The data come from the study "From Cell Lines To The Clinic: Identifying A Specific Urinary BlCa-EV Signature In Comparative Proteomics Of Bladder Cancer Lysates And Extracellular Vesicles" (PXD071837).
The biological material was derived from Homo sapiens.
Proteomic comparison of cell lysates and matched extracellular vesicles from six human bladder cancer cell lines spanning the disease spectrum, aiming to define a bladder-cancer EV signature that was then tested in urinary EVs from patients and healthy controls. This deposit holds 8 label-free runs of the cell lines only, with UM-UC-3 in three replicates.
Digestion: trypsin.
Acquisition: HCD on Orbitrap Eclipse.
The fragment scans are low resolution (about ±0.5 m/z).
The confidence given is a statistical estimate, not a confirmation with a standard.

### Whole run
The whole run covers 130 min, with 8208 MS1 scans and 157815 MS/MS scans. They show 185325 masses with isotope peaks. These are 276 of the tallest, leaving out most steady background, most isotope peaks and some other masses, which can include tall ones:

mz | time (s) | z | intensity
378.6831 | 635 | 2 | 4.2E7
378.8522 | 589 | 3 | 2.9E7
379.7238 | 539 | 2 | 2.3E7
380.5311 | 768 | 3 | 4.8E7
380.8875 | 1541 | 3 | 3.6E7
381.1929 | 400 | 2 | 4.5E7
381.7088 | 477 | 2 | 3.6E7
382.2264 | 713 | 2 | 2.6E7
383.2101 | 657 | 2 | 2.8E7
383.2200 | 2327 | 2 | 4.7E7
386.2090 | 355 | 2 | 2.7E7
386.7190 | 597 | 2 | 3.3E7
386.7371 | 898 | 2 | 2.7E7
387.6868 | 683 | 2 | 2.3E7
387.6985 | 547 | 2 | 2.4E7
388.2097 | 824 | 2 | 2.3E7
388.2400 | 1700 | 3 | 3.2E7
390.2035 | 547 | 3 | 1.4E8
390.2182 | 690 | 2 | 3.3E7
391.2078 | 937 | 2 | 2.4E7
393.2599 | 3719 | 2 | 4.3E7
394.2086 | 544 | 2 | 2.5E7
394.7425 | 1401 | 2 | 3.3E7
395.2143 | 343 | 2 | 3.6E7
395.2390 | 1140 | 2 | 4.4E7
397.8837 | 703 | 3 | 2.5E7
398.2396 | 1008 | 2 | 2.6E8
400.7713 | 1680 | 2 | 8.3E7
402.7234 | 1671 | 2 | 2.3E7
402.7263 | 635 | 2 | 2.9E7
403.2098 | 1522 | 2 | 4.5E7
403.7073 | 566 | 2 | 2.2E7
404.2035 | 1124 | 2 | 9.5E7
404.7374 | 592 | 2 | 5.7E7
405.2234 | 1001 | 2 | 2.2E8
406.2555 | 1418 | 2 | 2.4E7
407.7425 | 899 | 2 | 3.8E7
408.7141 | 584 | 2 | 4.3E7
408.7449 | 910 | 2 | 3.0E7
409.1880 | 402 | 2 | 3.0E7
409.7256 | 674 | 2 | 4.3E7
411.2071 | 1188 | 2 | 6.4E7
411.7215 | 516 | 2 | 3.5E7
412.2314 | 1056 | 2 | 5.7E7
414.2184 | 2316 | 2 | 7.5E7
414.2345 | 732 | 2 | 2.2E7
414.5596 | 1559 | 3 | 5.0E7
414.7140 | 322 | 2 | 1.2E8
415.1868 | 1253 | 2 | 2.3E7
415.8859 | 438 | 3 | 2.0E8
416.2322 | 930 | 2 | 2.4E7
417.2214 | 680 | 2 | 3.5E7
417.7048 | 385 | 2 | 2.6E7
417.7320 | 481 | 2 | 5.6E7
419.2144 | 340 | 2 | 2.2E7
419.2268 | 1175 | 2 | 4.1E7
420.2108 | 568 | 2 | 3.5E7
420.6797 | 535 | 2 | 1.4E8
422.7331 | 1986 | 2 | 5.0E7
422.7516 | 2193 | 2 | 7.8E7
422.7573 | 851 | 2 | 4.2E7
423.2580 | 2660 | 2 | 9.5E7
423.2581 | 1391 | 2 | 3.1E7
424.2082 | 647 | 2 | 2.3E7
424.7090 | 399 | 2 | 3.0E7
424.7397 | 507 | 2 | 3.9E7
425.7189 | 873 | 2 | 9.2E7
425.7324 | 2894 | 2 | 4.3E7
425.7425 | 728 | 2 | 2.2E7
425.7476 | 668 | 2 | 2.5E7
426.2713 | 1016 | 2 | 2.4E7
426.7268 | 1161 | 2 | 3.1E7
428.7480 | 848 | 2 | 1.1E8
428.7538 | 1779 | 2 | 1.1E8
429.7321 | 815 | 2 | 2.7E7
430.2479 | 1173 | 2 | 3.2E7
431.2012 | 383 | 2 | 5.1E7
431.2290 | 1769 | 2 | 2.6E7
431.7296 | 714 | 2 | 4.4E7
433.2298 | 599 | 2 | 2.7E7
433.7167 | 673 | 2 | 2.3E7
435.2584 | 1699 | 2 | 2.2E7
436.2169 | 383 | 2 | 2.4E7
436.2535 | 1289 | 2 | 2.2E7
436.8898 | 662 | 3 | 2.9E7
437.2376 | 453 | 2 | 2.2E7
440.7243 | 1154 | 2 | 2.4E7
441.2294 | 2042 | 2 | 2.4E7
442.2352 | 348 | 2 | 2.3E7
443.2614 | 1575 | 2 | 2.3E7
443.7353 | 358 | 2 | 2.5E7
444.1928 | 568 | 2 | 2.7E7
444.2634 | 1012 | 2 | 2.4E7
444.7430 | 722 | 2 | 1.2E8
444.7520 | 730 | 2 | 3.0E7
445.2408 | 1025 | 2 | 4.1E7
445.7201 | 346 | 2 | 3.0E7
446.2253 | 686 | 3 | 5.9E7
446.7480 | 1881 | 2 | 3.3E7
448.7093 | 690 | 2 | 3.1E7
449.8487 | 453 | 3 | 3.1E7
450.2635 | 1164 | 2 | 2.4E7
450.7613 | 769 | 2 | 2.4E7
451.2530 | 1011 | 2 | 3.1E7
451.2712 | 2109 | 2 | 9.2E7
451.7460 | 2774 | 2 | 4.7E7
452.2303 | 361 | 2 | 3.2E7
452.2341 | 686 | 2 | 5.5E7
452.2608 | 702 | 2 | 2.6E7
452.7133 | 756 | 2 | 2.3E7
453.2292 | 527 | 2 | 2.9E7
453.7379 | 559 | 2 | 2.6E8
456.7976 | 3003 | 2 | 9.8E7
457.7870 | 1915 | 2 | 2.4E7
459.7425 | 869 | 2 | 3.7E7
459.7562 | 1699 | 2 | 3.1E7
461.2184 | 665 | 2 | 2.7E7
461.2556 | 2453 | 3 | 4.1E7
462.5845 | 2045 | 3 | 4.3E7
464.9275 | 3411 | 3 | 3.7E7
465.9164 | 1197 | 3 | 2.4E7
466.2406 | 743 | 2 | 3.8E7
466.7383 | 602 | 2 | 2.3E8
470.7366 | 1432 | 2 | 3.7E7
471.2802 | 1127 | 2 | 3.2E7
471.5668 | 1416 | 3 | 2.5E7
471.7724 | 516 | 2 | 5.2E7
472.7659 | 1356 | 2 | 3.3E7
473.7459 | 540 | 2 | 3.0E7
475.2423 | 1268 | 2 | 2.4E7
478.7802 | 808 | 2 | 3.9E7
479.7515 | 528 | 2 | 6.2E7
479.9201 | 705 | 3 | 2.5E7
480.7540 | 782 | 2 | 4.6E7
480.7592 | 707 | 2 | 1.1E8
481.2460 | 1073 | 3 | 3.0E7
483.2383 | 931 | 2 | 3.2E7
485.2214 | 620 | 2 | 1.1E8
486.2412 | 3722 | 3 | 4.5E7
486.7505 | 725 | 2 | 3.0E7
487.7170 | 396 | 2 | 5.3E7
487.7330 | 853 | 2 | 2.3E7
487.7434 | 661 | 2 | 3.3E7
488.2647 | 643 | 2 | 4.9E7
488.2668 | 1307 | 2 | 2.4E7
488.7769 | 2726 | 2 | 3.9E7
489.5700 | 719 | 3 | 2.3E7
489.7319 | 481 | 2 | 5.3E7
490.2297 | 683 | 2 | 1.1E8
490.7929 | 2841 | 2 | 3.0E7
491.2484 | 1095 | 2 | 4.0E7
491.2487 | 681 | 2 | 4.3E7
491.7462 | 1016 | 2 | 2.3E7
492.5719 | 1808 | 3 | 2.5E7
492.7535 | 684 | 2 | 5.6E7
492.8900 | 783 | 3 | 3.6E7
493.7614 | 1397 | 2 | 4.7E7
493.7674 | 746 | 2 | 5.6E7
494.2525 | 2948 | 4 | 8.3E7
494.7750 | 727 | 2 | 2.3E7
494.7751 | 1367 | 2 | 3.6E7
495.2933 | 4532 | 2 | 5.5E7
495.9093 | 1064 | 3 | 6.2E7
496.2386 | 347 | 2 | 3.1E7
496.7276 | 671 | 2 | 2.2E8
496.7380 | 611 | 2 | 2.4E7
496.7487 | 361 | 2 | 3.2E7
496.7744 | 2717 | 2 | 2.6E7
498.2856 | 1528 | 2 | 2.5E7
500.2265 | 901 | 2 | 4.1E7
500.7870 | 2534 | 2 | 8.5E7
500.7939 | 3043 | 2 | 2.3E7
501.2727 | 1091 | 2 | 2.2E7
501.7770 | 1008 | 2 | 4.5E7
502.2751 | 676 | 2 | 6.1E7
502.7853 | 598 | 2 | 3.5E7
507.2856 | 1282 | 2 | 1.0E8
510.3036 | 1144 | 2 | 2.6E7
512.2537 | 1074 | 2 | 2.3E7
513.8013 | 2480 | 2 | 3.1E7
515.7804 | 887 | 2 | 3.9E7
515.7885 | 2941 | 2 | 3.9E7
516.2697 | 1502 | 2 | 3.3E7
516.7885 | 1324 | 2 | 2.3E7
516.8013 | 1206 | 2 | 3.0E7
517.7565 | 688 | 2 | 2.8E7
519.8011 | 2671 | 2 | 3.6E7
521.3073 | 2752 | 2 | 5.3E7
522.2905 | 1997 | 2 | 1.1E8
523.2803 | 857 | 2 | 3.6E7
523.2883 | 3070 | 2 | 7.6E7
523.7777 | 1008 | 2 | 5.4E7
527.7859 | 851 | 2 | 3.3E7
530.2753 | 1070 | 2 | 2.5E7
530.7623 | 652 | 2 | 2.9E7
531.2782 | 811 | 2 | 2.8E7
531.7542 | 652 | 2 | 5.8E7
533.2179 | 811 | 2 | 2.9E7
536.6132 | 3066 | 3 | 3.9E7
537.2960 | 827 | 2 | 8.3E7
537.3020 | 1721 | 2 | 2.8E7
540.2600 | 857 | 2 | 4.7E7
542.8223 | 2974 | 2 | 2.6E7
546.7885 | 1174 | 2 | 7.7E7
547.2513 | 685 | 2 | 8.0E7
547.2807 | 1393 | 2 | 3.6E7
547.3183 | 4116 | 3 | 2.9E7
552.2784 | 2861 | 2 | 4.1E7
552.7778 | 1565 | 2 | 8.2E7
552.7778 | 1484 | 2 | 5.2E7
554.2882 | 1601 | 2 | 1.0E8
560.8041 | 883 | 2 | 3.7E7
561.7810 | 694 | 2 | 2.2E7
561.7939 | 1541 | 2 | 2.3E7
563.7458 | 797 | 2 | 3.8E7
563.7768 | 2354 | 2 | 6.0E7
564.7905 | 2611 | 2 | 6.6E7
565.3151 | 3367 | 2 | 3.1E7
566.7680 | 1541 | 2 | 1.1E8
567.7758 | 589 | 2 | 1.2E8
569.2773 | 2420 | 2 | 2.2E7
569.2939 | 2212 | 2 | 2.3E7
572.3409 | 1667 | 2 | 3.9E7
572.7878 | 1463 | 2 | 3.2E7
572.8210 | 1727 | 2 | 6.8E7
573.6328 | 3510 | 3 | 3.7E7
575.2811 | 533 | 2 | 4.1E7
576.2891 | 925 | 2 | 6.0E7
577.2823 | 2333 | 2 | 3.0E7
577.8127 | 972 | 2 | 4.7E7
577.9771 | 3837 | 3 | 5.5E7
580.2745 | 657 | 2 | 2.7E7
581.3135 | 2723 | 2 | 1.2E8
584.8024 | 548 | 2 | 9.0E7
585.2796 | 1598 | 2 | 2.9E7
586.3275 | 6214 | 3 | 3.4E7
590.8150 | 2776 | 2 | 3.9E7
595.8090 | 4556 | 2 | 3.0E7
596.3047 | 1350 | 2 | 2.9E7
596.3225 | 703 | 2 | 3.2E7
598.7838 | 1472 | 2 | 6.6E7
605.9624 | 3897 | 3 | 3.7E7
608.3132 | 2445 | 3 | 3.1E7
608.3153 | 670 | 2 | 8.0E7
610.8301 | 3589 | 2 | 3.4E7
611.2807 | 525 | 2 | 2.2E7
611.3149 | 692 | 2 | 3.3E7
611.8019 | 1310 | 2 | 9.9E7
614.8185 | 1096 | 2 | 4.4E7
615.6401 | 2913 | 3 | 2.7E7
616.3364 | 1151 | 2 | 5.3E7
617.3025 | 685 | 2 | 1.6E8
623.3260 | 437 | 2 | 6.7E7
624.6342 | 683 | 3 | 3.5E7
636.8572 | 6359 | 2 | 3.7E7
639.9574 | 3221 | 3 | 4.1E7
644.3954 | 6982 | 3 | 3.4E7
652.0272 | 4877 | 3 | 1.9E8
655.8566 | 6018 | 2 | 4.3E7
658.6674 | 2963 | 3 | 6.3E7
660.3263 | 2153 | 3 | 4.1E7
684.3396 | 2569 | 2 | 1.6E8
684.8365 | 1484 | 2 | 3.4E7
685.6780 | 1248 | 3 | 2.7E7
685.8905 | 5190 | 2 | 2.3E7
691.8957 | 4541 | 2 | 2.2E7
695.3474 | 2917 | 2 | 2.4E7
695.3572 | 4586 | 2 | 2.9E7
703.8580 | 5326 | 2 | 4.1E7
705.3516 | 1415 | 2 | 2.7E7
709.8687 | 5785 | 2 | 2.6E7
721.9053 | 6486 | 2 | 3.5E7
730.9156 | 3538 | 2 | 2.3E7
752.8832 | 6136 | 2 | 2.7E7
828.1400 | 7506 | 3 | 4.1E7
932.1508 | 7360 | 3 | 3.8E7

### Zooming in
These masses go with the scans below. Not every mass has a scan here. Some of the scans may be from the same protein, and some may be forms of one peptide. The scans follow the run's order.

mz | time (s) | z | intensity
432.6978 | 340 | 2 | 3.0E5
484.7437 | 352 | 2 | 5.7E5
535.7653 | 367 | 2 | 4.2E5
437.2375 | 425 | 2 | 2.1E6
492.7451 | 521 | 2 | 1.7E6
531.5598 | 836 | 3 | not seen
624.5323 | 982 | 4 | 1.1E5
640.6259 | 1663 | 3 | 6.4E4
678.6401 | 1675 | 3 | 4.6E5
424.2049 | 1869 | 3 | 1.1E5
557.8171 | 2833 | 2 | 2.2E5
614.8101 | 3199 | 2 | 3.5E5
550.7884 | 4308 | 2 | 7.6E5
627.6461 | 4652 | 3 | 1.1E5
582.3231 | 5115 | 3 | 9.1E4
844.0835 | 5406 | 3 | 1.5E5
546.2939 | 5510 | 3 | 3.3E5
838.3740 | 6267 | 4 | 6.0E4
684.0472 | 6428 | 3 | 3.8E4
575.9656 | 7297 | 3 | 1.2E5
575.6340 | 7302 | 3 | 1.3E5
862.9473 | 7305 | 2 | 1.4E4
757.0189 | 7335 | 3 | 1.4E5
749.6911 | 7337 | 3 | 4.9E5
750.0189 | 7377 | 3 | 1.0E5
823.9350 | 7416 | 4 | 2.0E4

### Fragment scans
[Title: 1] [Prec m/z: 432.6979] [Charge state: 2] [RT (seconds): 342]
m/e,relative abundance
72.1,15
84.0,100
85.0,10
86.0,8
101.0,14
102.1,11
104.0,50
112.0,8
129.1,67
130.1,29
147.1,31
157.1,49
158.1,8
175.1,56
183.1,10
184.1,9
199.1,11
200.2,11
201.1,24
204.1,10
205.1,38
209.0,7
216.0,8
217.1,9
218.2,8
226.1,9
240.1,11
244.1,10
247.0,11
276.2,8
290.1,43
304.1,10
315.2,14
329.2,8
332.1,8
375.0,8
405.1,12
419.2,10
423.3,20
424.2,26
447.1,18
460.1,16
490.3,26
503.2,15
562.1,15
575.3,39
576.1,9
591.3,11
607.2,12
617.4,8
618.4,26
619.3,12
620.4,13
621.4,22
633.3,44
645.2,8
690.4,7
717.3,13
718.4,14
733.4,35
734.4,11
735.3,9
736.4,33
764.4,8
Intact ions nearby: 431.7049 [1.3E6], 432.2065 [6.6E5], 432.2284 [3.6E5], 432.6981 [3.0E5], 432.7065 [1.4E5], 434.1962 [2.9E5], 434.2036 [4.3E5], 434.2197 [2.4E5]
Sequence: MDGAASQGK [near certain]
Protein: GTP-binding protein Rheb (RHEB, Q15382)
What each peak is:
y1-H2O	129.1
y1	147.1
y2	204.1
b2	247.0
a3	276.2
b3	304.1
y3-NH3	315.2
y3	332.1
b4	375.0
y4	419.2
y5	490.3
y7	618.4
y7 13C	619.3
a8	690.4
b8	718.4
y8	733.4
y8 13C	734.4

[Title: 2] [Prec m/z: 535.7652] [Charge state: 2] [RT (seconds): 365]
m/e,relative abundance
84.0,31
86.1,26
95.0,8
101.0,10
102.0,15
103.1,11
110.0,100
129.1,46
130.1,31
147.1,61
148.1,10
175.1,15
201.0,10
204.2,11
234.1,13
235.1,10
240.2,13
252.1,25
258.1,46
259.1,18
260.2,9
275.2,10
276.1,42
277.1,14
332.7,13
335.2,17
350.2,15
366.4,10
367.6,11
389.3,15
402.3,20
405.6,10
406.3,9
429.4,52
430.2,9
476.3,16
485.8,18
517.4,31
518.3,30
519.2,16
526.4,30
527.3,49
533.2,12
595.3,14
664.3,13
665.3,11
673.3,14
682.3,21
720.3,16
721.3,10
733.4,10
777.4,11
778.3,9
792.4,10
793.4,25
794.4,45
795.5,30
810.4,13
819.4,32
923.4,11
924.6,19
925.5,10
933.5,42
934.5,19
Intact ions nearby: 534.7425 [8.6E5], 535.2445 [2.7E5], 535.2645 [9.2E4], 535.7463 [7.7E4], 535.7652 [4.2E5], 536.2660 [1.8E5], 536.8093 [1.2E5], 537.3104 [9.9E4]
Sequence: HNNTQSLEK [near certain]
Protein: Serine palmitoyltransferase 3 (SPTLC3, Q9NUV7)
What each peak is:
immonium L/I	86.1
y1-H2O	129.1
y1	147.1
b2-H2O	234.1
b2	252.1
y2-H2O	258.1
y2	276.1
y3	389.3
y4	476.3
b5	595.3
b6-H2O	664.3
b6	682.3
b7-H2O	777.4
y7	819.4
y8	933.5
y8 13C	934.5

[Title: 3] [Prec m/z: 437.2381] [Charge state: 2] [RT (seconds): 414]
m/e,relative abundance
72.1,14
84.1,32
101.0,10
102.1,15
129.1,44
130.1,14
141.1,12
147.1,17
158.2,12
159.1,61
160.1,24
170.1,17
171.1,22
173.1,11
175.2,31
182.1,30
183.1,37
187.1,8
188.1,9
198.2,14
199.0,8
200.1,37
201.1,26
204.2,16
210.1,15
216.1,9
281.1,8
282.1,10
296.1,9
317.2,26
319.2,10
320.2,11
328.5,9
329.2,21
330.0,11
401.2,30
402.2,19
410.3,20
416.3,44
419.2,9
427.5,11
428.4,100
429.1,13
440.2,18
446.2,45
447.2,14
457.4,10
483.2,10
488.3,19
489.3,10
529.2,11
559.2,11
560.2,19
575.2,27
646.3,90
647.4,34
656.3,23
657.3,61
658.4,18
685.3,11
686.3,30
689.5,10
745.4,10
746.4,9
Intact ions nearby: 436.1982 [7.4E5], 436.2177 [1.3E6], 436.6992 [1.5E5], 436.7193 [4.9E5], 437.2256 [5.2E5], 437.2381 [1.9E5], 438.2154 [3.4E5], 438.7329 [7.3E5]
Sequence: NLAEELGK [near certain]
Protein: Protein disulfide-isomerase-like protein of the testis (PDILT, Q8N807)
What each peak is:
y1-H2O	129.1
y1	147.1
y2-NH3	187.1
a2	200.1
y2	204.2
b2-H2O	210.1
b3-H2O	281.1
b3-NH3	282.1
y3	317.2
p-H2O++	428.4
y4	446.2
y4 13C	447.2
y5	575.2
y6	646.3
y6 13C	647.4

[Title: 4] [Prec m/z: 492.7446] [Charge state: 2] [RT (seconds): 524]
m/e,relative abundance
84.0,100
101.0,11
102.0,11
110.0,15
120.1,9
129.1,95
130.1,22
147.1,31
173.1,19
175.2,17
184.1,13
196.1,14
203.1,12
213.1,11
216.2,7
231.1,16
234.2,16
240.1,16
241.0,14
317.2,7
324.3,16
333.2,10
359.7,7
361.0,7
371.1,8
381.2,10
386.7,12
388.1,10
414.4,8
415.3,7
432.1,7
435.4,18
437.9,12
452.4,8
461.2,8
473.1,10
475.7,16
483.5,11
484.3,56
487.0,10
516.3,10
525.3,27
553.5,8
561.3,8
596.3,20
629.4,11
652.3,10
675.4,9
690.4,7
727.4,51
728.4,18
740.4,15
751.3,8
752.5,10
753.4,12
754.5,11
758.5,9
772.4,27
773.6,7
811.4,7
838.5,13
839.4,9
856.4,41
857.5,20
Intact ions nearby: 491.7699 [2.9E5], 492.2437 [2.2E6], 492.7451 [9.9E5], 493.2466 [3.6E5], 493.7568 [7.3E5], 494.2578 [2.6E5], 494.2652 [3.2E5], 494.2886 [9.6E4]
Sequence: KEMASGFSK [near certain]
Protein: Membrane-bound acylglycerophosphatidylinositol O-acyltransferase MBOAT7 (MBOAT7, Q96N66)
What each peak is:
a1	101.0
immonium F	120.1
y1-H2O	129.1
y1	147.1
y2-H2O	216.2
y2	234.2
b2-H2O	240.1
b3-H2O	371.1
y3	381.2
y5	525.3
y6	596.3
y7	727.4
y7 13C	728.4
b7	751.3
b8	838.5
y8	856.4
y8 13C	857.5

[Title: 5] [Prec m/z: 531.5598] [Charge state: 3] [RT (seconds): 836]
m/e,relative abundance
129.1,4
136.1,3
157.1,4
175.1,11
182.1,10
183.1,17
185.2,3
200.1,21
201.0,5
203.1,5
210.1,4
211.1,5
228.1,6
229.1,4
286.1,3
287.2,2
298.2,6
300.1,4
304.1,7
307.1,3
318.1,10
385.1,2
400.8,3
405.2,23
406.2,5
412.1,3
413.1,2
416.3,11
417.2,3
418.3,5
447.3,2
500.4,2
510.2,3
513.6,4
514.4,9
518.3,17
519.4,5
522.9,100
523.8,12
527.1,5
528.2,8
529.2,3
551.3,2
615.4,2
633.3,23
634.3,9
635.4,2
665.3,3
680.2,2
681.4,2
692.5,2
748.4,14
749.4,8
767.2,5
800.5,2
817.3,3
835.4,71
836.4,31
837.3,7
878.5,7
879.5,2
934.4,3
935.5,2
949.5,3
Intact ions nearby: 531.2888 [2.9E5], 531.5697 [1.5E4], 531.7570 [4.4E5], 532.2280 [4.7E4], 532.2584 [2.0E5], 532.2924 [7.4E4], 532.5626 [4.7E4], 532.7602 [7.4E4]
Sequence: no reliable match

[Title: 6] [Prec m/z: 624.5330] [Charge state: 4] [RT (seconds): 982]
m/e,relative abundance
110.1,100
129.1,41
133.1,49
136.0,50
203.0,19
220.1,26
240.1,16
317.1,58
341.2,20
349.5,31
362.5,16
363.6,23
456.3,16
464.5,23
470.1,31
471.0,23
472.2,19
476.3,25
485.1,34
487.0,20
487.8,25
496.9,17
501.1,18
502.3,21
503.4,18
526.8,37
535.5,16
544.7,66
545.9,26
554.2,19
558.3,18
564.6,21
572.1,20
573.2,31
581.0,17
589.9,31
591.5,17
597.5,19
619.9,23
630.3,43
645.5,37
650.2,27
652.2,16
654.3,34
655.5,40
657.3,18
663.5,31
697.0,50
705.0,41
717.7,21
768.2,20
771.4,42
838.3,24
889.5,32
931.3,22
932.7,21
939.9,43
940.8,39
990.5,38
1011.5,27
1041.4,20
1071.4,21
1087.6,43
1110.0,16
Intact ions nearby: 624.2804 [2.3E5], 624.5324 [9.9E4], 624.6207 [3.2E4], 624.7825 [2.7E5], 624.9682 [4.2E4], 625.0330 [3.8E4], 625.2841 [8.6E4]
Sequence: KEEDSHTTLHETPTTGNHYPSN [near certain]
Protein: Phospholipid phosphatase 1 (PLPP1, O14494)
What each peak is:
immonium H	110.1
y1	133.1
immonium Y	136.0
y2	220.1
b2-H2O	240.1
y3	317.1
b6++	363.6
b4	502.3
b10++	589.9
b11-H2O++	645.5
b11++	654.3
b12++	705.0
y8	889.5
b17++	939.9
y9	990.5
b9	1041.4
y10	1087.6

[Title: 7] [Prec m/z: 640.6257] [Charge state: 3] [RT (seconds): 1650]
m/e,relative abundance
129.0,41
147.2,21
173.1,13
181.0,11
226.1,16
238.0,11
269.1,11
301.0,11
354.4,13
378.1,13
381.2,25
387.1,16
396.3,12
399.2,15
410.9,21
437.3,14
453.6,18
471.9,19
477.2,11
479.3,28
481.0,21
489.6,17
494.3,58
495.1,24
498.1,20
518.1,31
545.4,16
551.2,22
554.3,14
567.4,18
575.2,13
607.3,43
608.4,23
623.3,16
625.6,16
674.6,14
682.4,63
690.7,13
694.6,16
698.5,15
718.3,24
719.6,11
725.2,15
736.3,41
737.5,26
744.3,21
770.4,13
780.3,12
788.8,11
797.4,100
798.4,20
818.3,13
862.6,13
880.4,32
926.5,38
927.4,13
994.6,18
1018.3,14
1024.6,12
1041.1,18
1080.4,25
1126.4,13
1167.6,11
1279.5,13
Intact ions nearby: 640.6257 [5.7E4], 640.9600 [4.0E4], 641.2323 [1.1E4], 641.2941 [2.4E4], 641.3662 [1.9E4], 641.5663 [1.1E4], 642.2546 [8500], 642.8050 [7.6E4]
Sequence: KPGPNIESGNEDDDASFK [near certain]
Protein: Eukaryotic translation initiation factor 5B (EIF5B, O60841)
What each peak is:
y1	147.2
b2	226.1
y3	381.2
y7++	399.2
b5	494.3
y5	567.4
b6	607.3
y6	682.4
b7	736.3
b15++	770.4
y7-NH3	780.3
y7	797.4
y7 13C	798.4
b9	880.4
y8	926.5
y8 13C	927.4
b10	994.6
y10-NH3	1080.4

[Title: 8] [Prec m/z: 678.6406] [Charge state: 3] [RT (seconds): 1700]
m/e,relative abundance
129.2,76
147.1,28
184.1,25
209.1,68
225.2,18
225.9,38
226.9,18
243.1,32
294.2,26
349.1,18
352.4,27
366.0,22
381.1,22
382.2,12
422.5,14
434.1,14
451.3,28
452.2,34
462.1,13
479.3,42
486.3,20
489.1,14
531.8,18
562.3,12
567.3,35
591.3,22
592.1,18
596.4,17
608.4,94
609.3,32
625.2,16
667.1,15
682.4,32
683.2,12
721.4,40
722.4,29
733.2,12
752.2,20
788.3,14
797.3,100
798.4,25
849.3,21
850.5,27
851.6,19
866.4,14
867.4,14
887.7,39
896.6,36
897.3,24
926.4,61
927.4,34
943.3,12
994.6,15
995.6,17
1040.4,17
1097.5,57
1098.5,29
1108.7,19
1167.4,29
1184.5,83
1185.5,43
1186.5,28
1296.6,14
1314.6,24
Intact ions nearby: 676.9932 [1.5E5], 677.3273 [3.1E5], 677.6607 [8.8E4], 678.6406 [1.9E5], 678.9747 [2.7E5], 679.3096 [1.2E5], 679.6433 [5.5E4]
Compared with scan 7, the neutral mass is about 114.04 Da heavier. Shared peaks include scan 7's y1, y3, y5, y6, y7 and y8. Moved by the same mass: that scan's b5 to 608.4 (b6 here), b6 to 721.4 (b7 here), b7 to 850.5 (b8 here), b9 to 994.6 (b10 here), b10 to 1108.7 (b11 here).
Sequence: NKPGPNIESGNEDDDASFK [near certain]
Protein: Eukaryotic translation initiation factor 5B (EIF5B, O60841)
What each peak is:
y1-H2O	129.2
y1	147.1
b2-H2O	225.2
b2	243.1
y2	294.2
y3	381.1
y4	452.2
y5	567.3
b6-NH3	591.3
b6	608.4
b6 13C	609.3
y6	682.4
y6 13C	683.2
b7	721.4
y7	797.3
y7 13C	798.4
b8	850.5
b8 13C	851.6
y17++	896.6
y8	926.4
y8 13C	927.4
b10	994.6
y9	1040.4
y10	1097.5
y10 13C	1098.5
b11	1108.7
y11-NH3	1167.4
y11	1184.5
y11 13C	1185.5

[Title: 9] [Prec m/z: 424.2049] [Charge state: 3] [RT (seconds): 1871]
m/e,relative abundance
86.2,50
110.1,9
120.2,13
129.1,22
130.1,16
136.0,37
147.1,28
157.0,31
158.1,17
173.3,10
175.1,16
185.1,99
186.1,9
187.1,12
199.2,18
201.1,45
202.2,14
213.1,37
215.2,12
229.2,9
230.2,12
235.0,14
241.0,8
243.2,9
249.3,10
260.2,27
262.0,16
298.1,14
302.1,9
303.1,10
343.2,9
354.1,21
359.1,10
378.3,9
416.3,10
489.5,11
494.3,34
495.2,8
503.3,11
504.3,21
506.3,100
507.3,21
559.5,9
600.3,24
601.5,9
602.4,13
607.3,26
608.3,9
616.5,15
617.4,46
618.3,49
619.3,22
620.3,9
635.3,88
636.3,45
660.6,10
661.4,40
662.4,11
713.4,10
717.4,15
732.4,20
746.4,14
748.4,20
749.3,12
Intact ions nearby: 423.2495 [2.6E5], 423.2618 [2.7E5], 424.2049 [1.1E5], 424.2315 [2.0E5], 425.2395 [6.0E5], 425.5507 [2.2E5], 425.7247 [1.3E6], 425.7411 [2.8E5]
Sequence: AEGYTM[Oxidation]NVEIK [near certain]
Protein: Hydrocephalus-inducing protein homolog (HYDIN, Q4G0P3)
What each peak is:
immonium L/I	86.2
immonium Y	136.0
y1	147.1
b2	201.1
y2	260.2
b9++	506.3
y10++	600.3
y5	602.4

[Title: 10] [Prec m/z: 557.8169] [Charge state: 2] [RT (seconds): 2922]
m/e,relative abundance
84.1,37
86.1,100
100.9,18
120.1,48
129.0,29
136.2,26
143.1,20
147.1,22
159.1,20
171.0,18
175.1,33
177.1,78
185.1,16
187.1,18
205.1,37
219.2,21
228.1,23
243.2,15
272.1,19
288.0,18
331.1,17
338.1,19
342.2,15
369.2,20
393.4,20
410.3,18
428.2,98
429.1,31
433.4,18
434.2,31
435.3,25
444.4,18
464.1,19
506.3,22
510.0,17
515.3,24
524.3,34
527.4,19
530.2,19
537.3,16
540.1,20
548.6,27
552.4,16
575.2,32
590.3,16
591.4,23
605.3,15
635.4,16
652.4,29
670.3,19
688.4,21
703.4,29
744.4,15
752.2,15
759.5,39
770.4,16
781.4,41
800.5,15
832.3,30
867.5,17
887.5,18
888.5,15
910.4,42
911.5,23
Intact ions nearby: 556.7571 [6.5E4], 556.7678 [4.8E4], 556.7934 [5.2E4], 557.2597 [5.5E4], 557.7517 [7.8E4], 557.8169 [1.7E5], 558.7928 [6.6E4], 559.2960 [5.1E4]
Sequence: LNQALFPPSK [near certain]
Protein: Patatin-like phospholipase domain-containing protein 4 (PNPLA4, P41247)
What each peak is:
immonium F	120.1
y1-H2O	129.0
y1	147.1
b2	228.1
y3	331.1
b3-H2O	338.1
b4-NH3 or y4-H2O	410.3
y4	428.2
y4 13C	429.1
y8++	444.4
b5	540.1
p-H2O++	548.6
y5	575.2
b6-NH3 or y6-H2O	670.3
y6	688.4
y7	759.5
y8	887.5

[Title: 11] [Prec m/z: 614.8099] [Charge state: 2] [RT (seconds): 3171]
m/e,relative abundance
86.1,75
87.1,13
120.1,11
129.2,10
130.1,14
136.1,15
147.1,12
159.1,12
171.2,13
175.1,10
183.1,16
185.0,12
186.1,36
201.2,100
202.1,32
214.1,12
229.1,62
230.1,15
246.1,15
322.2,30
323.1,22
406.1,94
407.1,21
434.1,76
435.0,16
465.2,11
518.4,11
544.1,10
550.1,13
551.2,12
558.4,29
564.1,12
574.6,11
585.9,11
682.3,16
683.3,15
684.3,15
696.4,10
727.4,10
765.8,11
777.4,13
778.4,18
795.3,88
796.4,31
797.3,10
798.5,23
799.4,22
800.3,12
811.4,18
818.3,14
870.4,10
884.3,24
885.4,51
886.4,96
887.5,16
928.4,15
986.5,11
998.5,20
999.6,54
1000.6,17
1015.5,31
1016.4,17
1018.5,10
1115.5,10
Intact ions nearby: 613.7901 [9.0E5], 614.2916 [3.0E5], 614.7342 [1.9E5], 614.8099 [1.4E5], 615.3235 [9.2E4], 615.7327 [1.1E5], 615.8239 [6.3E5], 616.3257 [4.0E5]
Sequence: none found

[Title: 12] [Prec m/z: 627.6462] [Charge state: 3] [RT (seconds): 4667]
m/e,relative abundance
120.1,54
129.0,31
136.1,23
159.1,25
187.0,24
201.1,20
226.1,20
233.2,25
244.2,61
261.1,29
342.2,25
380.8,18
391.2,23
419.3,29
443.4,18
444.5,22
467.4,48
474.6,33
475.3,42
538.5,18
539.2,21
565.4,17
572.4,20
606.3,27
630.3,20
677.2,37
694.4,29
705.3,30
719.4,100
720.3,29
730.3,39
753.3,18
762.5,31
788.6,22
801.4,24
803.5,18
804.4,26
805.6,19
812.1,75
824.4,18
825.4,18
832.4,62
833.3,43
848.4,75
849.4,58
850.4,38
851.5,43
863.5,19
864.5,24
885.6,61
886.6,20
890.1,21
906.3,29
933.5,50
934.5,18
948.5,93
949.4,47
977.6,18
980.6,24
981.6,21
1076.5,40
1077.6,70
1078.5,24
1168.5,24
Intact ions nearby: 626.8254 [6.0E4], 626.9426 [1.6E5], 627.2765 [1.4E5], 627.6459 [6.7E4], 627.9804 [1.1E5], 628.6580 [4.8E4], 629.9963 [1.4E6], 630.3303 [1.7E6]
Sequence: no peptide assigned

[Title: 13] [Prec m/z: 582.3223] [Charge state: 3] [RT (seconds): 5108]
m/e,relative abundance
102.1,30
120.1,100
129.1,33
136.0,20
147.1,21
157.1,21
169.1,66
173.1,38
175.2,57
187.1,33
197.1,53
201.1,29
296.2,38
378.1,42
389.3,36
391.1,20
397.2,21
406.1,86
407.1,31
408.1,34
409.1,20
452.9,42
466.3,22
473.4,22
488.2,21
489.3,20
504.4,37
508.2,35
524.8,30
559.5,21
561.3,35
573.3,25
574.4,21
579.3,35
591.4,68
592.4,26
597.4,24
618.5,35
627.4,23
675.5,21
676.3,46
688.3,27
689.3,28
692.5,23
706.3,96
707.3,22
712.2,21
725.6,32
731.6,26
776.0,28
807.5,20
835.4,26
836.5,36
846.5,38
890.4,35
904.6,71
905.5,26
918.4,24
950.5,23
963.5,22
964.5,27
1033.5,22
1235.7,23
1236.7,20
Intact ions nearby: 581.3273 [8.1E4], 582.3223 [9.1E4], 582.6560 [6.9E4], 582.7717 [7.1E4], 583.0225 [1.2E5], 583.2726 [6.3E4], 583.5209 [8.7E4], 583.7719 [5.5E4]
Sequence: PVVTISDEPDILYKR [near certain]
Protein: Small ribosomal subunit protein uS10m (MRPS10, P82664)
What each peak is:
immonium Y	136.0
y1-H2O	157.1
a2	169.1
y1	175.2
b2	197.1
b3	296.2
b4	397.2
y7++	452.9
y3	466.3
y4-H2O	561.3
y4	579.3
b6	597.4
y10++	618.5
y5	692.5
y12++	725.6
y6	807.5
y7	904.6
y7 13C	905.5
y8	1033.5
y10	1235.7
y10 13C	1236.7

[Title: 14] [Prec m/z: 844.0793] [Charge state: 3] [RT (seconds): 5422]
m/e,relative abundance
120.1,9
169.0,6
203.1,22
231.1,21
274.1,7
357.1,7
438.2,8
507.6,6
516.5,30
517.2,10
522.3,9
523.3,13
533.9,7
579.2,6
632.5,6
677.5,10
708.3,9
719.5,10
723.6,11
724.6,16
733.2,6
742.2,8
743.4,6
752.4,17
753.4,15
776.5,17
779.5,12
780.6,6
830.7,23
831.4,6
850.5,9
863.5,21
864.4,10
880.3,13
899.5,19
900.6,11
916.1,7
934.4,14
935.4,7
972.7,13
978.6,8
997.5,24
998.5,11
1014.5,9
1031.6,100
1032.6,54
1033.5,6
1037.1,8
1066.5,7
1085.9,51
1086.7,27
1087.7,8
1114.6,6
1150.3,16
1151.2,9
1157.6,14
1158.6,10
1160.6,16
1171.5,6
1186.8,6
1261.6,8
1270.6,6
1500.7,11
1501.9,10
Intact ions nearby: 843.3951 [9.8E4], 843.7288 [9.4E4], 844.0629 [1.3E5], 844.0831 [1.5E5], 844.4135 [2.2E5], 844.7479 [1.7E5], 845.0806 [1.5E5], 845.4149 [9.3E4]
Sequence: MVEPENAVTITPLRPEDDYSPR picked at isotope +1 [toss-up]
Protein: Protein scribble homolog (SCRIB, Q14160), if the peptide is right
What each peak is:
a2	203.1
b2	231.1
y4	522.3
y12++	723.6
y6	752.4
b14++	776.5
y14++	830.7
y7-H2O	863.5
y7-H2O 13C	864.4
y15++	880.3
y17++	972.7
y8	978.6
y18++	1037.1
b10-H2O	1066.5
y19++ or b19++	1085.9
y20++	1150.3

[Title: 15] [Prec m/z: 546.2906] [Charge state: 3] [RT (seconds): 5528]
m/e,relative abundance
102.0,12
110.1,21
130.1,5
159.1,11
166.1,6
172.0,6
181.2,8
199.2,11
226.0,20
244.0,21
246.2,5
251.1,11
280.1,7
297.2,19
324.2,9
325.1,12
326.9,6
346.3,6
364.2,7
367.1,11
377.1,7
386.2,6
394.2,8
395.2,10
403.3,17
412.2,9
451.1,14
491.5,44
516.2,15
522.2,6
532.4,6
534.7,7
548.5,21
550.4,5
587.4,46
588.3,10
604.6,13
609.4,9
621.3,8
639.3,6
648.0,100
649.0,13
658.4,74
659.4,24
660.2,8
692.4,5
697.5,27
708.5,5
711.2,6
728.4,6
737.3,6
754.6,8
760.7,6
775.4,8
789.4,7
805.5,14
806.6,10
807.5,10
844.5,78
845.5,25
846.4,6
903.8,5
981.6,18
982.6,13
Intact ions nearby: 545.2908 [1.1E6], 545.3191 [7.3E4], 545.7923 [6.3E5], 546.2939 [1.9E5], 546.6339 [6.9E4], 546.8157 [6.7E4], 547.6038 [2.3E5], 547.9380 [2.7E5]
Sequence: ENVSLLHWAAINNR [near certain]
Protein: Palmitoyltransferase ZDHHC13 (ZDHHC13, Q8IUH4)
What each peak is:
immonium H	110.1
immonium W	159.1
b2	244.0
b3-H2O	325.1
y3-NH3	386.2
y3	403.3
b4-H2O	412.2
y8++	491.5
y4	516.2
y5	587.4
y5 13C	588.3
y10++	604.6
y11++	648.0
y6	658.4
y6 13C	659.4
y12++	697.5
y13++	754.6
b7-H2O	775.4
y7	844.5
y7 13C	845.5
y8	981.6
y8 13C	982.6

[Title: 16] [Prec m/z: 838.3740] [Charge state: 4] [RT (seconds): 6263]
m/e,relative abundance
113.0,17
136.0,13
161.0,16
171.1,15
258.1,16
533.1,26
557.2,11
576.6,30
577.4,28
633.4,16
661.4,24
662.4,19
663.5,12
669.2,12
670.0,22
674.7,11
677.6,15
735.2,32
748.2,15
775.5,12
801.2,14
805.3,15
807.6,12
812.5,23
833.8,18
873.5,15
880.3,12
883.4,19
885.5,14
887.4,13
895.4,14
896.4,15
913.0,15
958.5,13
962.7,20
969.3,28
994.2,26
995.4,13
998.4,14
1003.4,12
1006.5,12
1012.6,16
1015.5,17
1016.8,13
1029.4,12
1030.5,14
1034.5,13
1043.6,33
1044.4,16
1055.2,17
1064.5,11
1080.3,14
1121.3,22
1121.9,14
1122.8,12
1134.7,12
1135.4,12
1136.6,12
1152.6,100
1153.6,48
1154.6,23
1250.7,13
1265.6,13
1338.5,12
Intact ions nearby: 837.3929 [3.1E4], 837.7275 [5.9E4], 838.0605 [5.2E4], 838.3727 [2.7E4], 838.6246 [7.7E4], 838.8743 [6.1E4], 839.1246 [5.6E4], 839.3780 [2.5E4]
Sequence: GMQELGVHPDQETYTDYVIPC[Carbamidomethyl]FDSVNSAR plus a sodium ion in place of a proton (+21.982 Da), site not determined [toss-up]
Protein: Leucine-rich PPR motif-containing protein, mitochondrial (LRPPRC, P42704), if the peptide is right
What each peak is:
immonium Y	136.0
a2	161.0
b2-H2O	171.1
y10++	576.6
y6	633.4
b12++	661.4
y7	748.2
y15++	883.4
y8	895.4
y25+++	969.3
b17++	994.2
y17++	1015.5
b18-H2O++	1034.5
b18++	1043.6
b10	1064.5
y18++	1080.3
y10	1152.6
y10 13C	1153.6
y11	1265.6

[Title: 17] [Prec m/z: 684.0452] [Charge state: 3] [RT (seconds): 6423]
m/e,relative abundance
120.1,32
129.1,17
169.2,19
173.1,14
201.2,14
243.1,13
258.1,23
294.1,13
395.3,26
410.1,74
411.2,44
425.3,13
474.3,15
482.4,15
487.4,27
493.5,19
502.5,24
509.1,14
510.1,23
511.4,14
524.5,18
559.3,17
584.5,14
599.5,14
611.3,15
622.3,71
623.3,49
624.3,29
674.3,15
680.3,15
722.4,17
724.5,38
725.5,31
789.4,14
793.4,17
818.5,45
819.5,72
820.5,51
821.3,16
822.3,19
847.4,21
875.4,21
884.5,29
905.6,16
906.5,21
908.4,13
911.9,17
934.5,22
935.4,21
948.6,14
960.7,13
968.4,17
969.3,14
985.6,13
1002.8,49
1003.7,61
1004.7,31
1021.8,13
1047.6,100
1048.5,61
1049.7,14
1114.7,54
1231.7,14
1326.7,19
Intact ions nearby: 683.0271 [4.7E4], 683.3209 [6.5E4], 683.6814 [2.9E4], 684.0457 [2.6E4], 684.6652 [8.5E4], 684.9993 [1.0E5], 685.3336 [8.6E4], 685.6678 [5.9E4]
Sequence: LSC[Carbamidomethyl]LLHPIIPSPVIN[Deamidated]GYR [very likely]
Protein: tRNA (uracil-5-)-methyltransferase homolog B (TRMT2B, Q96GJ1)
What each peak is:
a2	173.1
b2	201.2
y3	395.3
b4	474.3
y9++	502.5
b9++	524.5
y5	623.3
y6	722.4
b6	724.5
y14++	789.4
y7	819.5
y8	906.5
b8	934.5
y9	1003.7
y9 13C	1004.7
b9	1047.6
b9 13C	1048.5
b11	1231.7
y12	1326.7

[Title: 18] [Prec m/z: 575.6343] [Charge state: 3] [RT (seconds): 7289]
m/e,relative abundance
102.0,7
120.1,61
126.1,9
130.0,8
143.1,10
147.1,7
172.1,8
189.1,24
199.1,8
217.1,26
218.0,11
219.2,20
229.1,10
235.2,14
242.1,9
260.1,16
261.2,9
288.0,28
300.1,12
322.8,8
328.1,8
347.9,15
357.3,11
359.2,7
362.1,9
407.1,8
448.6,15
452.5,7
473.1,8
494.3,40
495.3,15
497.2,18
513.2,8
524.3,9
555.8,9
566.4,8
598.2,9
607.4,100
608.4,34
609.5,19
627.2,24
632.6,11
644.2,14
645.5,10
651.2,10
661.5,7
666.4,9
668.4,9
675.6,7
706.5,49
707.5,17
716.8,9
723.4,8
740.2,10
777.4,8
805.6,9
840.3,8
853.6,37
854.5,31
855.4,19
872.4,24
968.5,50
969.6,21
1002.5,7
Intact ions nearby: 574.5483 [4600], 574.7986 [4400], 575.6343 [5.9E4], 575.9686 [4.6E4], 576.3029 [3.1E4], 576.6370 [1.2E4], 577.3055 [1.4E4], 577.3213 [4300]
Sequence: SEAANGNLDFVLSFLK [near certain]
Protein: Leucine-rich PPR motif-containing protein, mitochondrial (LRPPRC, P42704)
What each peak is:
immonium F	120.1
y1	147.1
a2	189.1
b2-H2O	199.1
b2	217.1
y2-H2O	242.1
y2 or a3	260.1
b3	288.0
b7++	322.8
b4	359.2
b5	473.1
y4	494.3
y4 13C	495.3
b6-NH3	513.2
y5	607.4
y5 13C	608.4
b7-NH3 or y11++	627.2
b7	644.2
y6	706.5
y6 13C	707.5
y7	853.6
b9	872.4
y8	968.5
y8 13C	969.6
b10-NH3	1002.5

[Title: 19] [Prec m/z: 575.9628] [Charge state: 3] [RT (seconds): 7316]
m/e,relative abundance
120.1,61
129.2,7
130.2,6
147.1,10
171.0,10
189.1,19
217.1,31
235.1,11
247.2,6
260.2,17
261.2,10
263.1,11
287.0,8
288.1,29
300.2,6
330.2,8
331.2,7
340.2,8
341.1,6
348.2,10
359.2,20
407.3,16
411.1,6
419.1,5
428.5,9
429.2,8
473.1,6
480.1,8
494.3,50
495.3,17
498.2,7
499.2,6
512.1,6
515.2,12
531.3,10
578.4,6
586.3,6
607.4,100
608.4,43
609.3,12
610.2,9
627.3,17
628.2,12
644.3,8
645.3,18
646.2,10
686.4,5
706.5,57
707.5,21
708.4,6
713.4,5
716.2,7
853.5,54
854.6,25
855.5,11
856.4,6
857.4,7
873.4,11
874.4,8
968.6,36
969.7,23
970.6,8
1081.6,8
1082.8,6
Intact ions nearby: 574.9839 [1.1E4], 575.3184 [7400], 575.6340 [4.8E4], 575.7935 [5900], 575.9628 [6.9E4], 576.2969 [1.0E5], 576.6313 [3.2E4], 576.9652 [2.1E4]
Compared with scan 18, this peptide measures about 0.99 Da heavier. The peaks in common include scan 18's b3, b4, y1, y4, y5, y6, y7 and y8.
Sequence: SEAAN[Deamidated]GNLDFVLSFLK [toss-up]; or SEAANGN[Deamidated]LDFVLSFLK [toss-up]
Positional isomers that this scan does not fully resolve.
Protein: Leucine-rich PPR motif-containing protein, mitochondrial (LRPPRC, P42704)
What each peak is (top candidate):
immonium F	120.1
y1-H2O	129.2
y1	147.1
a2	189.1
b2	217.1
y2	260.2
b3	288.1
b4	359.2
y3	407.3
y4	494.3
y4 13C	495.3
b6	531.3
y5	607.4
y5 13C	608.4
b7-H2O or y11++	627.3
b7	645.3
b7 13C	646.2
y6	706.5
y6 13C	707.5
y7	853.5
y7 13C	854.6
b9	873.4
b9 13C	874.4
y8	968.6
y8 13C	969.7
y9	1081.6
y9 13C	1082.8

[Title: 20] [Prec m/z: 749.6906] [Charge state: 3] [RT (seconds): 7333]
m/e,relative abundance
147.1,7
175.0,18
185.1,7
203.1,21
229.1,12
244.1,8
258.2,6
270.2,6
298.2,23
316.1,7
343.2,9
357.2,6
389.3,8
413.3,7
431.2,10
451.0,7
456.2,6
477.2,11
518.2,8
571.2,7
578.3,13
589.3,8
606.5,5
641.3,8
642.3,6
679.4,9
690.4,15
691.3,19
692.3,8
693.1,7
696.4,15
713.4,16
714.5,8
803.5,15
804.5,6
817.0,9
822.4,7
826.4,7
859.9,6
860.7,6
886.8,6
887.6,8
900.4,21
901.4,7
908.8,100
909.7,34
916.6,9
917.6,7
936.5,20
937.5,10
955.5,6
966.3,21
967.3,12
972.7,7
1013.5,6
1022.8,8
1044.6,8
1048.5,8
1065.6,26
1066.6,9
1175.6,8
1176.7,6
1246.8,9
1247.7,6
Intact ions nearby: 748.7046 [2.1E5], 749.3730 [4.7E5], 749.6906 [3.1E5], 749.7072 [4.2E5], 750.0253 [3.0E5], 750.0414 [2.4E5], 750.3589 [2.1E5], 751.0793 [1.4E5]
Sequence: NNNIDAAIENIENMLTSENK [near certain]
Protein: Leucine-rich PPR motif-containing protein, mitochondrial (LRPPRC, P42704)
What each peak is:
y1	147.1
b2	229.1
y2-NH3	244.1
b3	343.2
b4	456.2
y4	477.2
b5	571.2
y5	578.3
y6	691.3
y6 13C	692.3
b7-NH3	696.4
b7	713.4
b7 13C	714.5
y14++	803.5
y7	822.4
b8	826.4
y16-H2O++	887.6
y8	936.5
y8 13C	937.5
b9	955.5
y9-NH3	1048.5
y9	1065.6
y9 13C	1066.6

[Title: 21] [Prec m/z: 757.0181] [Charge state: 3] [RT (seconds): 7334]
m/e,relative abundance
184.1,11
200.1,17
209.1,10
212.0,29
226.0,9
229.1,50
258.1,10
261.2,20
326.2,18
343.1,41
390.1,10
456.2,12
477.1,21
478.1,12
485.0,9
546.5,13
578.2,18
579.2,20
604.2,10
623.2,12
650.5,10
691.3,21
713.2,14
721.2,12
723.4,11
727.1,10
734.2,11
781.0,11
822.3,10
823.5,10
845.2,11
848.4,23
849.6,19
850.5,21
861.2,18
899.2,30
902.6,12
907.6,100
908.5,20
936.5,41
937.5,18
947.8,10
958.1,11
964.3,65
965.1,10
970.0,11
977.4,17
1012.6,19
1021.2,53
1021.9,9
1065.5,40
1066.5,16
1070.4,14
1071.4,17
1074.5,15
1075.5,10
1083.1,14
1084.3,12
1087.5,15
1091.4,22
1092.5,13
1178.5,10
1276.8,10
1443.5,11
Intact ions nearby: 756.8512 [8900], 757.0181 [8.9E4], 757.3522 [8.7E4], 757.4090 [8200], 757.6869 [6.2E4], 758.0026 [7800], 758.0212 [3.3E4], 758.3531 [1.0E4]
Against scan 20, the neutral mass is about 21.98 Da heavier. The peaks in common include scan 20's b3, b4, y4, y5, y6, y7, y8 and y9. Shifted by that mass: scan 20's b9 to 977.4.
Sequence: NNNIDAAIENIENMLTSENK + a sodium ion in place of a proton (+21.982 Da) (site open) [very likely]
Protein: Leucine-rich PPR motif-containing protein, mitochondrial (LRPPRC, P42704)
What each peak is:
b2-NH3	212.0
b2	229.1
y2	261.2
b3	343.1
y3	390.1
b4	456.2
y4	477.1
b10++	546.5
y5	578.2
y6	691.3
b14-H2O++	781.0
y7	822.3
y16++	907.6
y8	936.5
y8 13C	937.5
y17++	964.3
b9	977.4
y18++	1021.2
y9	1065.5
y9 13C	1066.5
b10-NH3	1074.5
b10-NH3 13C	1075.5
b10	1091.4
b10 13C	1092.5
y10	1178.5

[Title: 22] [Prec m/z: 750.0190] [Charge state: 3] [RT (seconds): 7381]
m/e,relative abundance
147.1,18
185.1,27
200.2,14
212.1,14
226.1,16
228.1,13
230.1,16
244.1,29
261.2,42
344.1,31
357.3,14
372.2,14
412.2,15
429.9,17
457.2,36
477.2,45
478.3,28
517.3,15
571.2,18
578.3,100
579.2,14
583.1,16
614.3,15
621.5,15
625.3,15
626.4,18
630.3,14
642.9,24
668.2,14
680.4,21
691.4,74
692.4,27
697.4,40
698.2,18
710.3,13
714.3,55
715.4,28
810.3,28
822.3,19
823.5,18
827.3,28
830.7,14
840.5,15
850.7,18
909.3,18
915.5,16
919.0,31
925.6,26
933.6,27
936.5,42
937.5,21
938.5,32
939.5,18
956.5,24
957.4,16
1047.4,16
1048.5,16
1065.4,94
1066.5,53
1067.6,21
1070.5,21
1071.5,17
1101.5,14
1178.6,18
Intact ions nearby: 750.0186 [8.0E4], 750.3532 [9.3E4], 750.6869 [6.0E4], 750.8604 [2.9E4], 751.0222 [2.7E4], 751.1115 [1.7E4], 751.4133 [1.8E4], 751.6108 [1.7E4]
Sequence: N[Deamidated]NNIDAAIENIENMLTSENK [toss-up]; or NN[Deamidated]NIDAAIENIENMLTSENK [toss-up]; or NNN[Deamidated]IDAAIENIENMLTSENK [long shot]
Positional isomers that this scan does not fully resolve.
Protein: Leucine-rich PPR motif-containing protein, mitochondrial (LRPPRC, P42704)
What each peak is (top candidate):
y1	147.1
b2-H2O	212.1
b2	230.1
y2-NH3	244.1
y2	261.2
b3	344.1
y3-H2O	372.2
b4	457.2
y4	477.2
y5	578.3
y5 13C	579.2
b6-H2O	625.3
y6	691.4
y6 13C	692.4
b7	714.3
b7 13C	715.4
b8-NH3	810.3
y7	822.3
y8	936.5
y8 13C	937.5
b9-H2O	938.5
b9-H2O 13C	939.5
b9	956.5
b9 13C	957.4
y9-NH3	1048.5
y9	1065.4
y9 13C	1066.5
b10	1070.5
b10 13C	1071.5
y10	1178.6

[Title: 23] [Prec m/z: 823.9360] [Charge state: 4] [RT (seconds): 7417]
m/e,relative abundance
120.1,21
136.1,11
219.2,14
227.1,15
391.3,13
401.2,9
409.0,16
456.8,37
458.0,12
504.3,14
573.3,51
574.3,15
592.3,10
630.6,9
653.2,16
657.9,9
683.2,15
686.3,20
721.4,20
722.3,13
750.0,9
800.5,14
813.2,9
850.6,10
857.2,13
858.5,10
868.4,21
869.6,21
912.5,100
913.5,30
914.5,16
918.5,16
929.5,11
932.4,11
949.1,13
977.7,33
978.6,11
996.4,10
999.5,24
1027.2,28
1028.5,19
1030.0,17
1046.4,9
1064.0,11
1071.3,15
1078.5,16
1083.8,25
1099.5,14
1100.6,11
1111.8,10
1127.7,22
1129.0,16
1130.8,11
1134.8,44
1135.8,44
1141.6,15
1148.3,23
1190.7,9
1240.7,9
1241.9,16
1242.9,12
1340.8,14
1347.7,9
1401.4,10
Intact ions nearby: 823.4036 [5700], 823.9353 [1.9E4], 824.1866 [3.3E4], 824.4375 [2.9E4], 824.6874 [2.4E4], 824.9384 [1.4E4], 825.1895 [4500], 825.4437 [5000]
Sequence: LPPEVANFMQLVELDVSRNDIPEIPESIK [very likely]
Protein: Protein scribble homolog (SCRIB, Q14160)
What each peak is:
immonium F	120.1
y8++	456.8
y5	573.3
y5 13C	574.3
y6	686.3
b7	721.4
b8	868.4
y8	912.5
y8 13C	913.5
y17++	977.7
b9	999.5
y18++	1027.2
y27+++	1028.5
y19++	1083.8
b10	1127.7
b20++	1134.8
b11	1240.7

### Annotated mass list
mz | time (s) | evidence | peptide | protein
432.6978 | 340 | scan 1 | MDGAASQGK | RHEB
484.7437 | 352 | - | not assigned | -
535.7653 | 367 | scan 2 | HNNTQSLEK | SPTLC3
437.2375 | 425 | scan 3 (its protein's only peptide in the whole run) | NLAEELGK | PDILT (rests on one peptide)
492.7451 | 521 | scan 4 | KEMASGFSK | MBOAT7
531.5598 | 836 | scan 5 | not assigned | -
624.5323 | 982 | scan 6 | KEEDSHTTLHETPTTGNHYPSN | PLPP1
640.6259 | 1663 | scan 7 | KPGPNIESGNEDDDASFK | EIF5B
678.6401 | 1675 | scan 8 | NKPGPNIESGNEDDDASFK | EIF5B
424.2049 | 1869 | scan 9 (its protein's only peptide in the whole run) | AEGYTM[Oxidation]NVEIK | HYDIN (rests on one peptide)
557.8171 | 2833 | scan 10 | LNQALFPPSK | PNPLA4
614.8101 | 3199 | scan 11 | not assigned | -
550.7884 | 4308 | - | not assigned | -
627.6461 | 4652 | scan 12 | not assigned | -
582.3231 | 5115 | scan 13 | PVVTISDEPDILYKR | MRPS10
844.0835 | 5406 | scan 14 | MVEPENAVTITPLRPEDDYSPR picked at isotope +1 (uncertain) | SCRIB, if the peptide is right
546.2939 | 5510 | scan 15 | ENVSLLHWAAINNR | ZDHHC13
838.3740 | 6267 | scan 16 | GMQELGVHPDQETYTDYVIPC[Carbamidomethyl]FDSVNSAR and a sodium ion in place of a proton (+21.982 Da), position not fixed by the fragments (only a guess) | LRPPRC, if the peptide is right
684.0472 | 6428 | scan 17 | LSC[Carbamidomethyl]LLHPIIPSPVIN[Deamidated]GYR | TRMT2B
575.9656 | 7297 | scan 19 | SEAAN[Deamidated]GNLDFVLSFLK (site uncertain) | LRPPRC
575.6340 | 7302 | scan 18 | SEAANGNLDFVLSFLK | LRPPRC
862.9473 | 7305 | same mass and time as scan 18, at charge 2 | SEAANGNLDFVLSFLK | LRPPRC
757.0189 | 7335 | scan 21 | NNNIDAAIENIENMLTSENK + a sodium ion in place of a proton (+21.982 Da) (site open) | LRPPRC
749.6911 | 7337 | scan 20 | NNNIDAAIENIENMLTSENK | LRPPRC
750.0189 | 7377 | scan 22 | N[Deamidated]NNIDAAIENIENMLTSENK (site uncertain) | LRPPRC
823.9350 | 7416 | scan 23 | LPPEVANFMQLVELDVSRNDIPEIPESIK | SCRIB

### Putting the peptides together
- Scans 7 and 8: 2 peptides of Eukaryotic translation initiation factor 5B (EIF5B, O60841). These scans cover residues 206-224 of its 1220 residues.
- Scans 18, 19, 20, 21 and 22: 2 peptides of Leucine-rich PPR motif-containing protein, mitochondrial (LRPPRC, P42704). These scans cover residues 514-529 and 1190-1209 of its 1394 residues. Scan 16 may belong here too.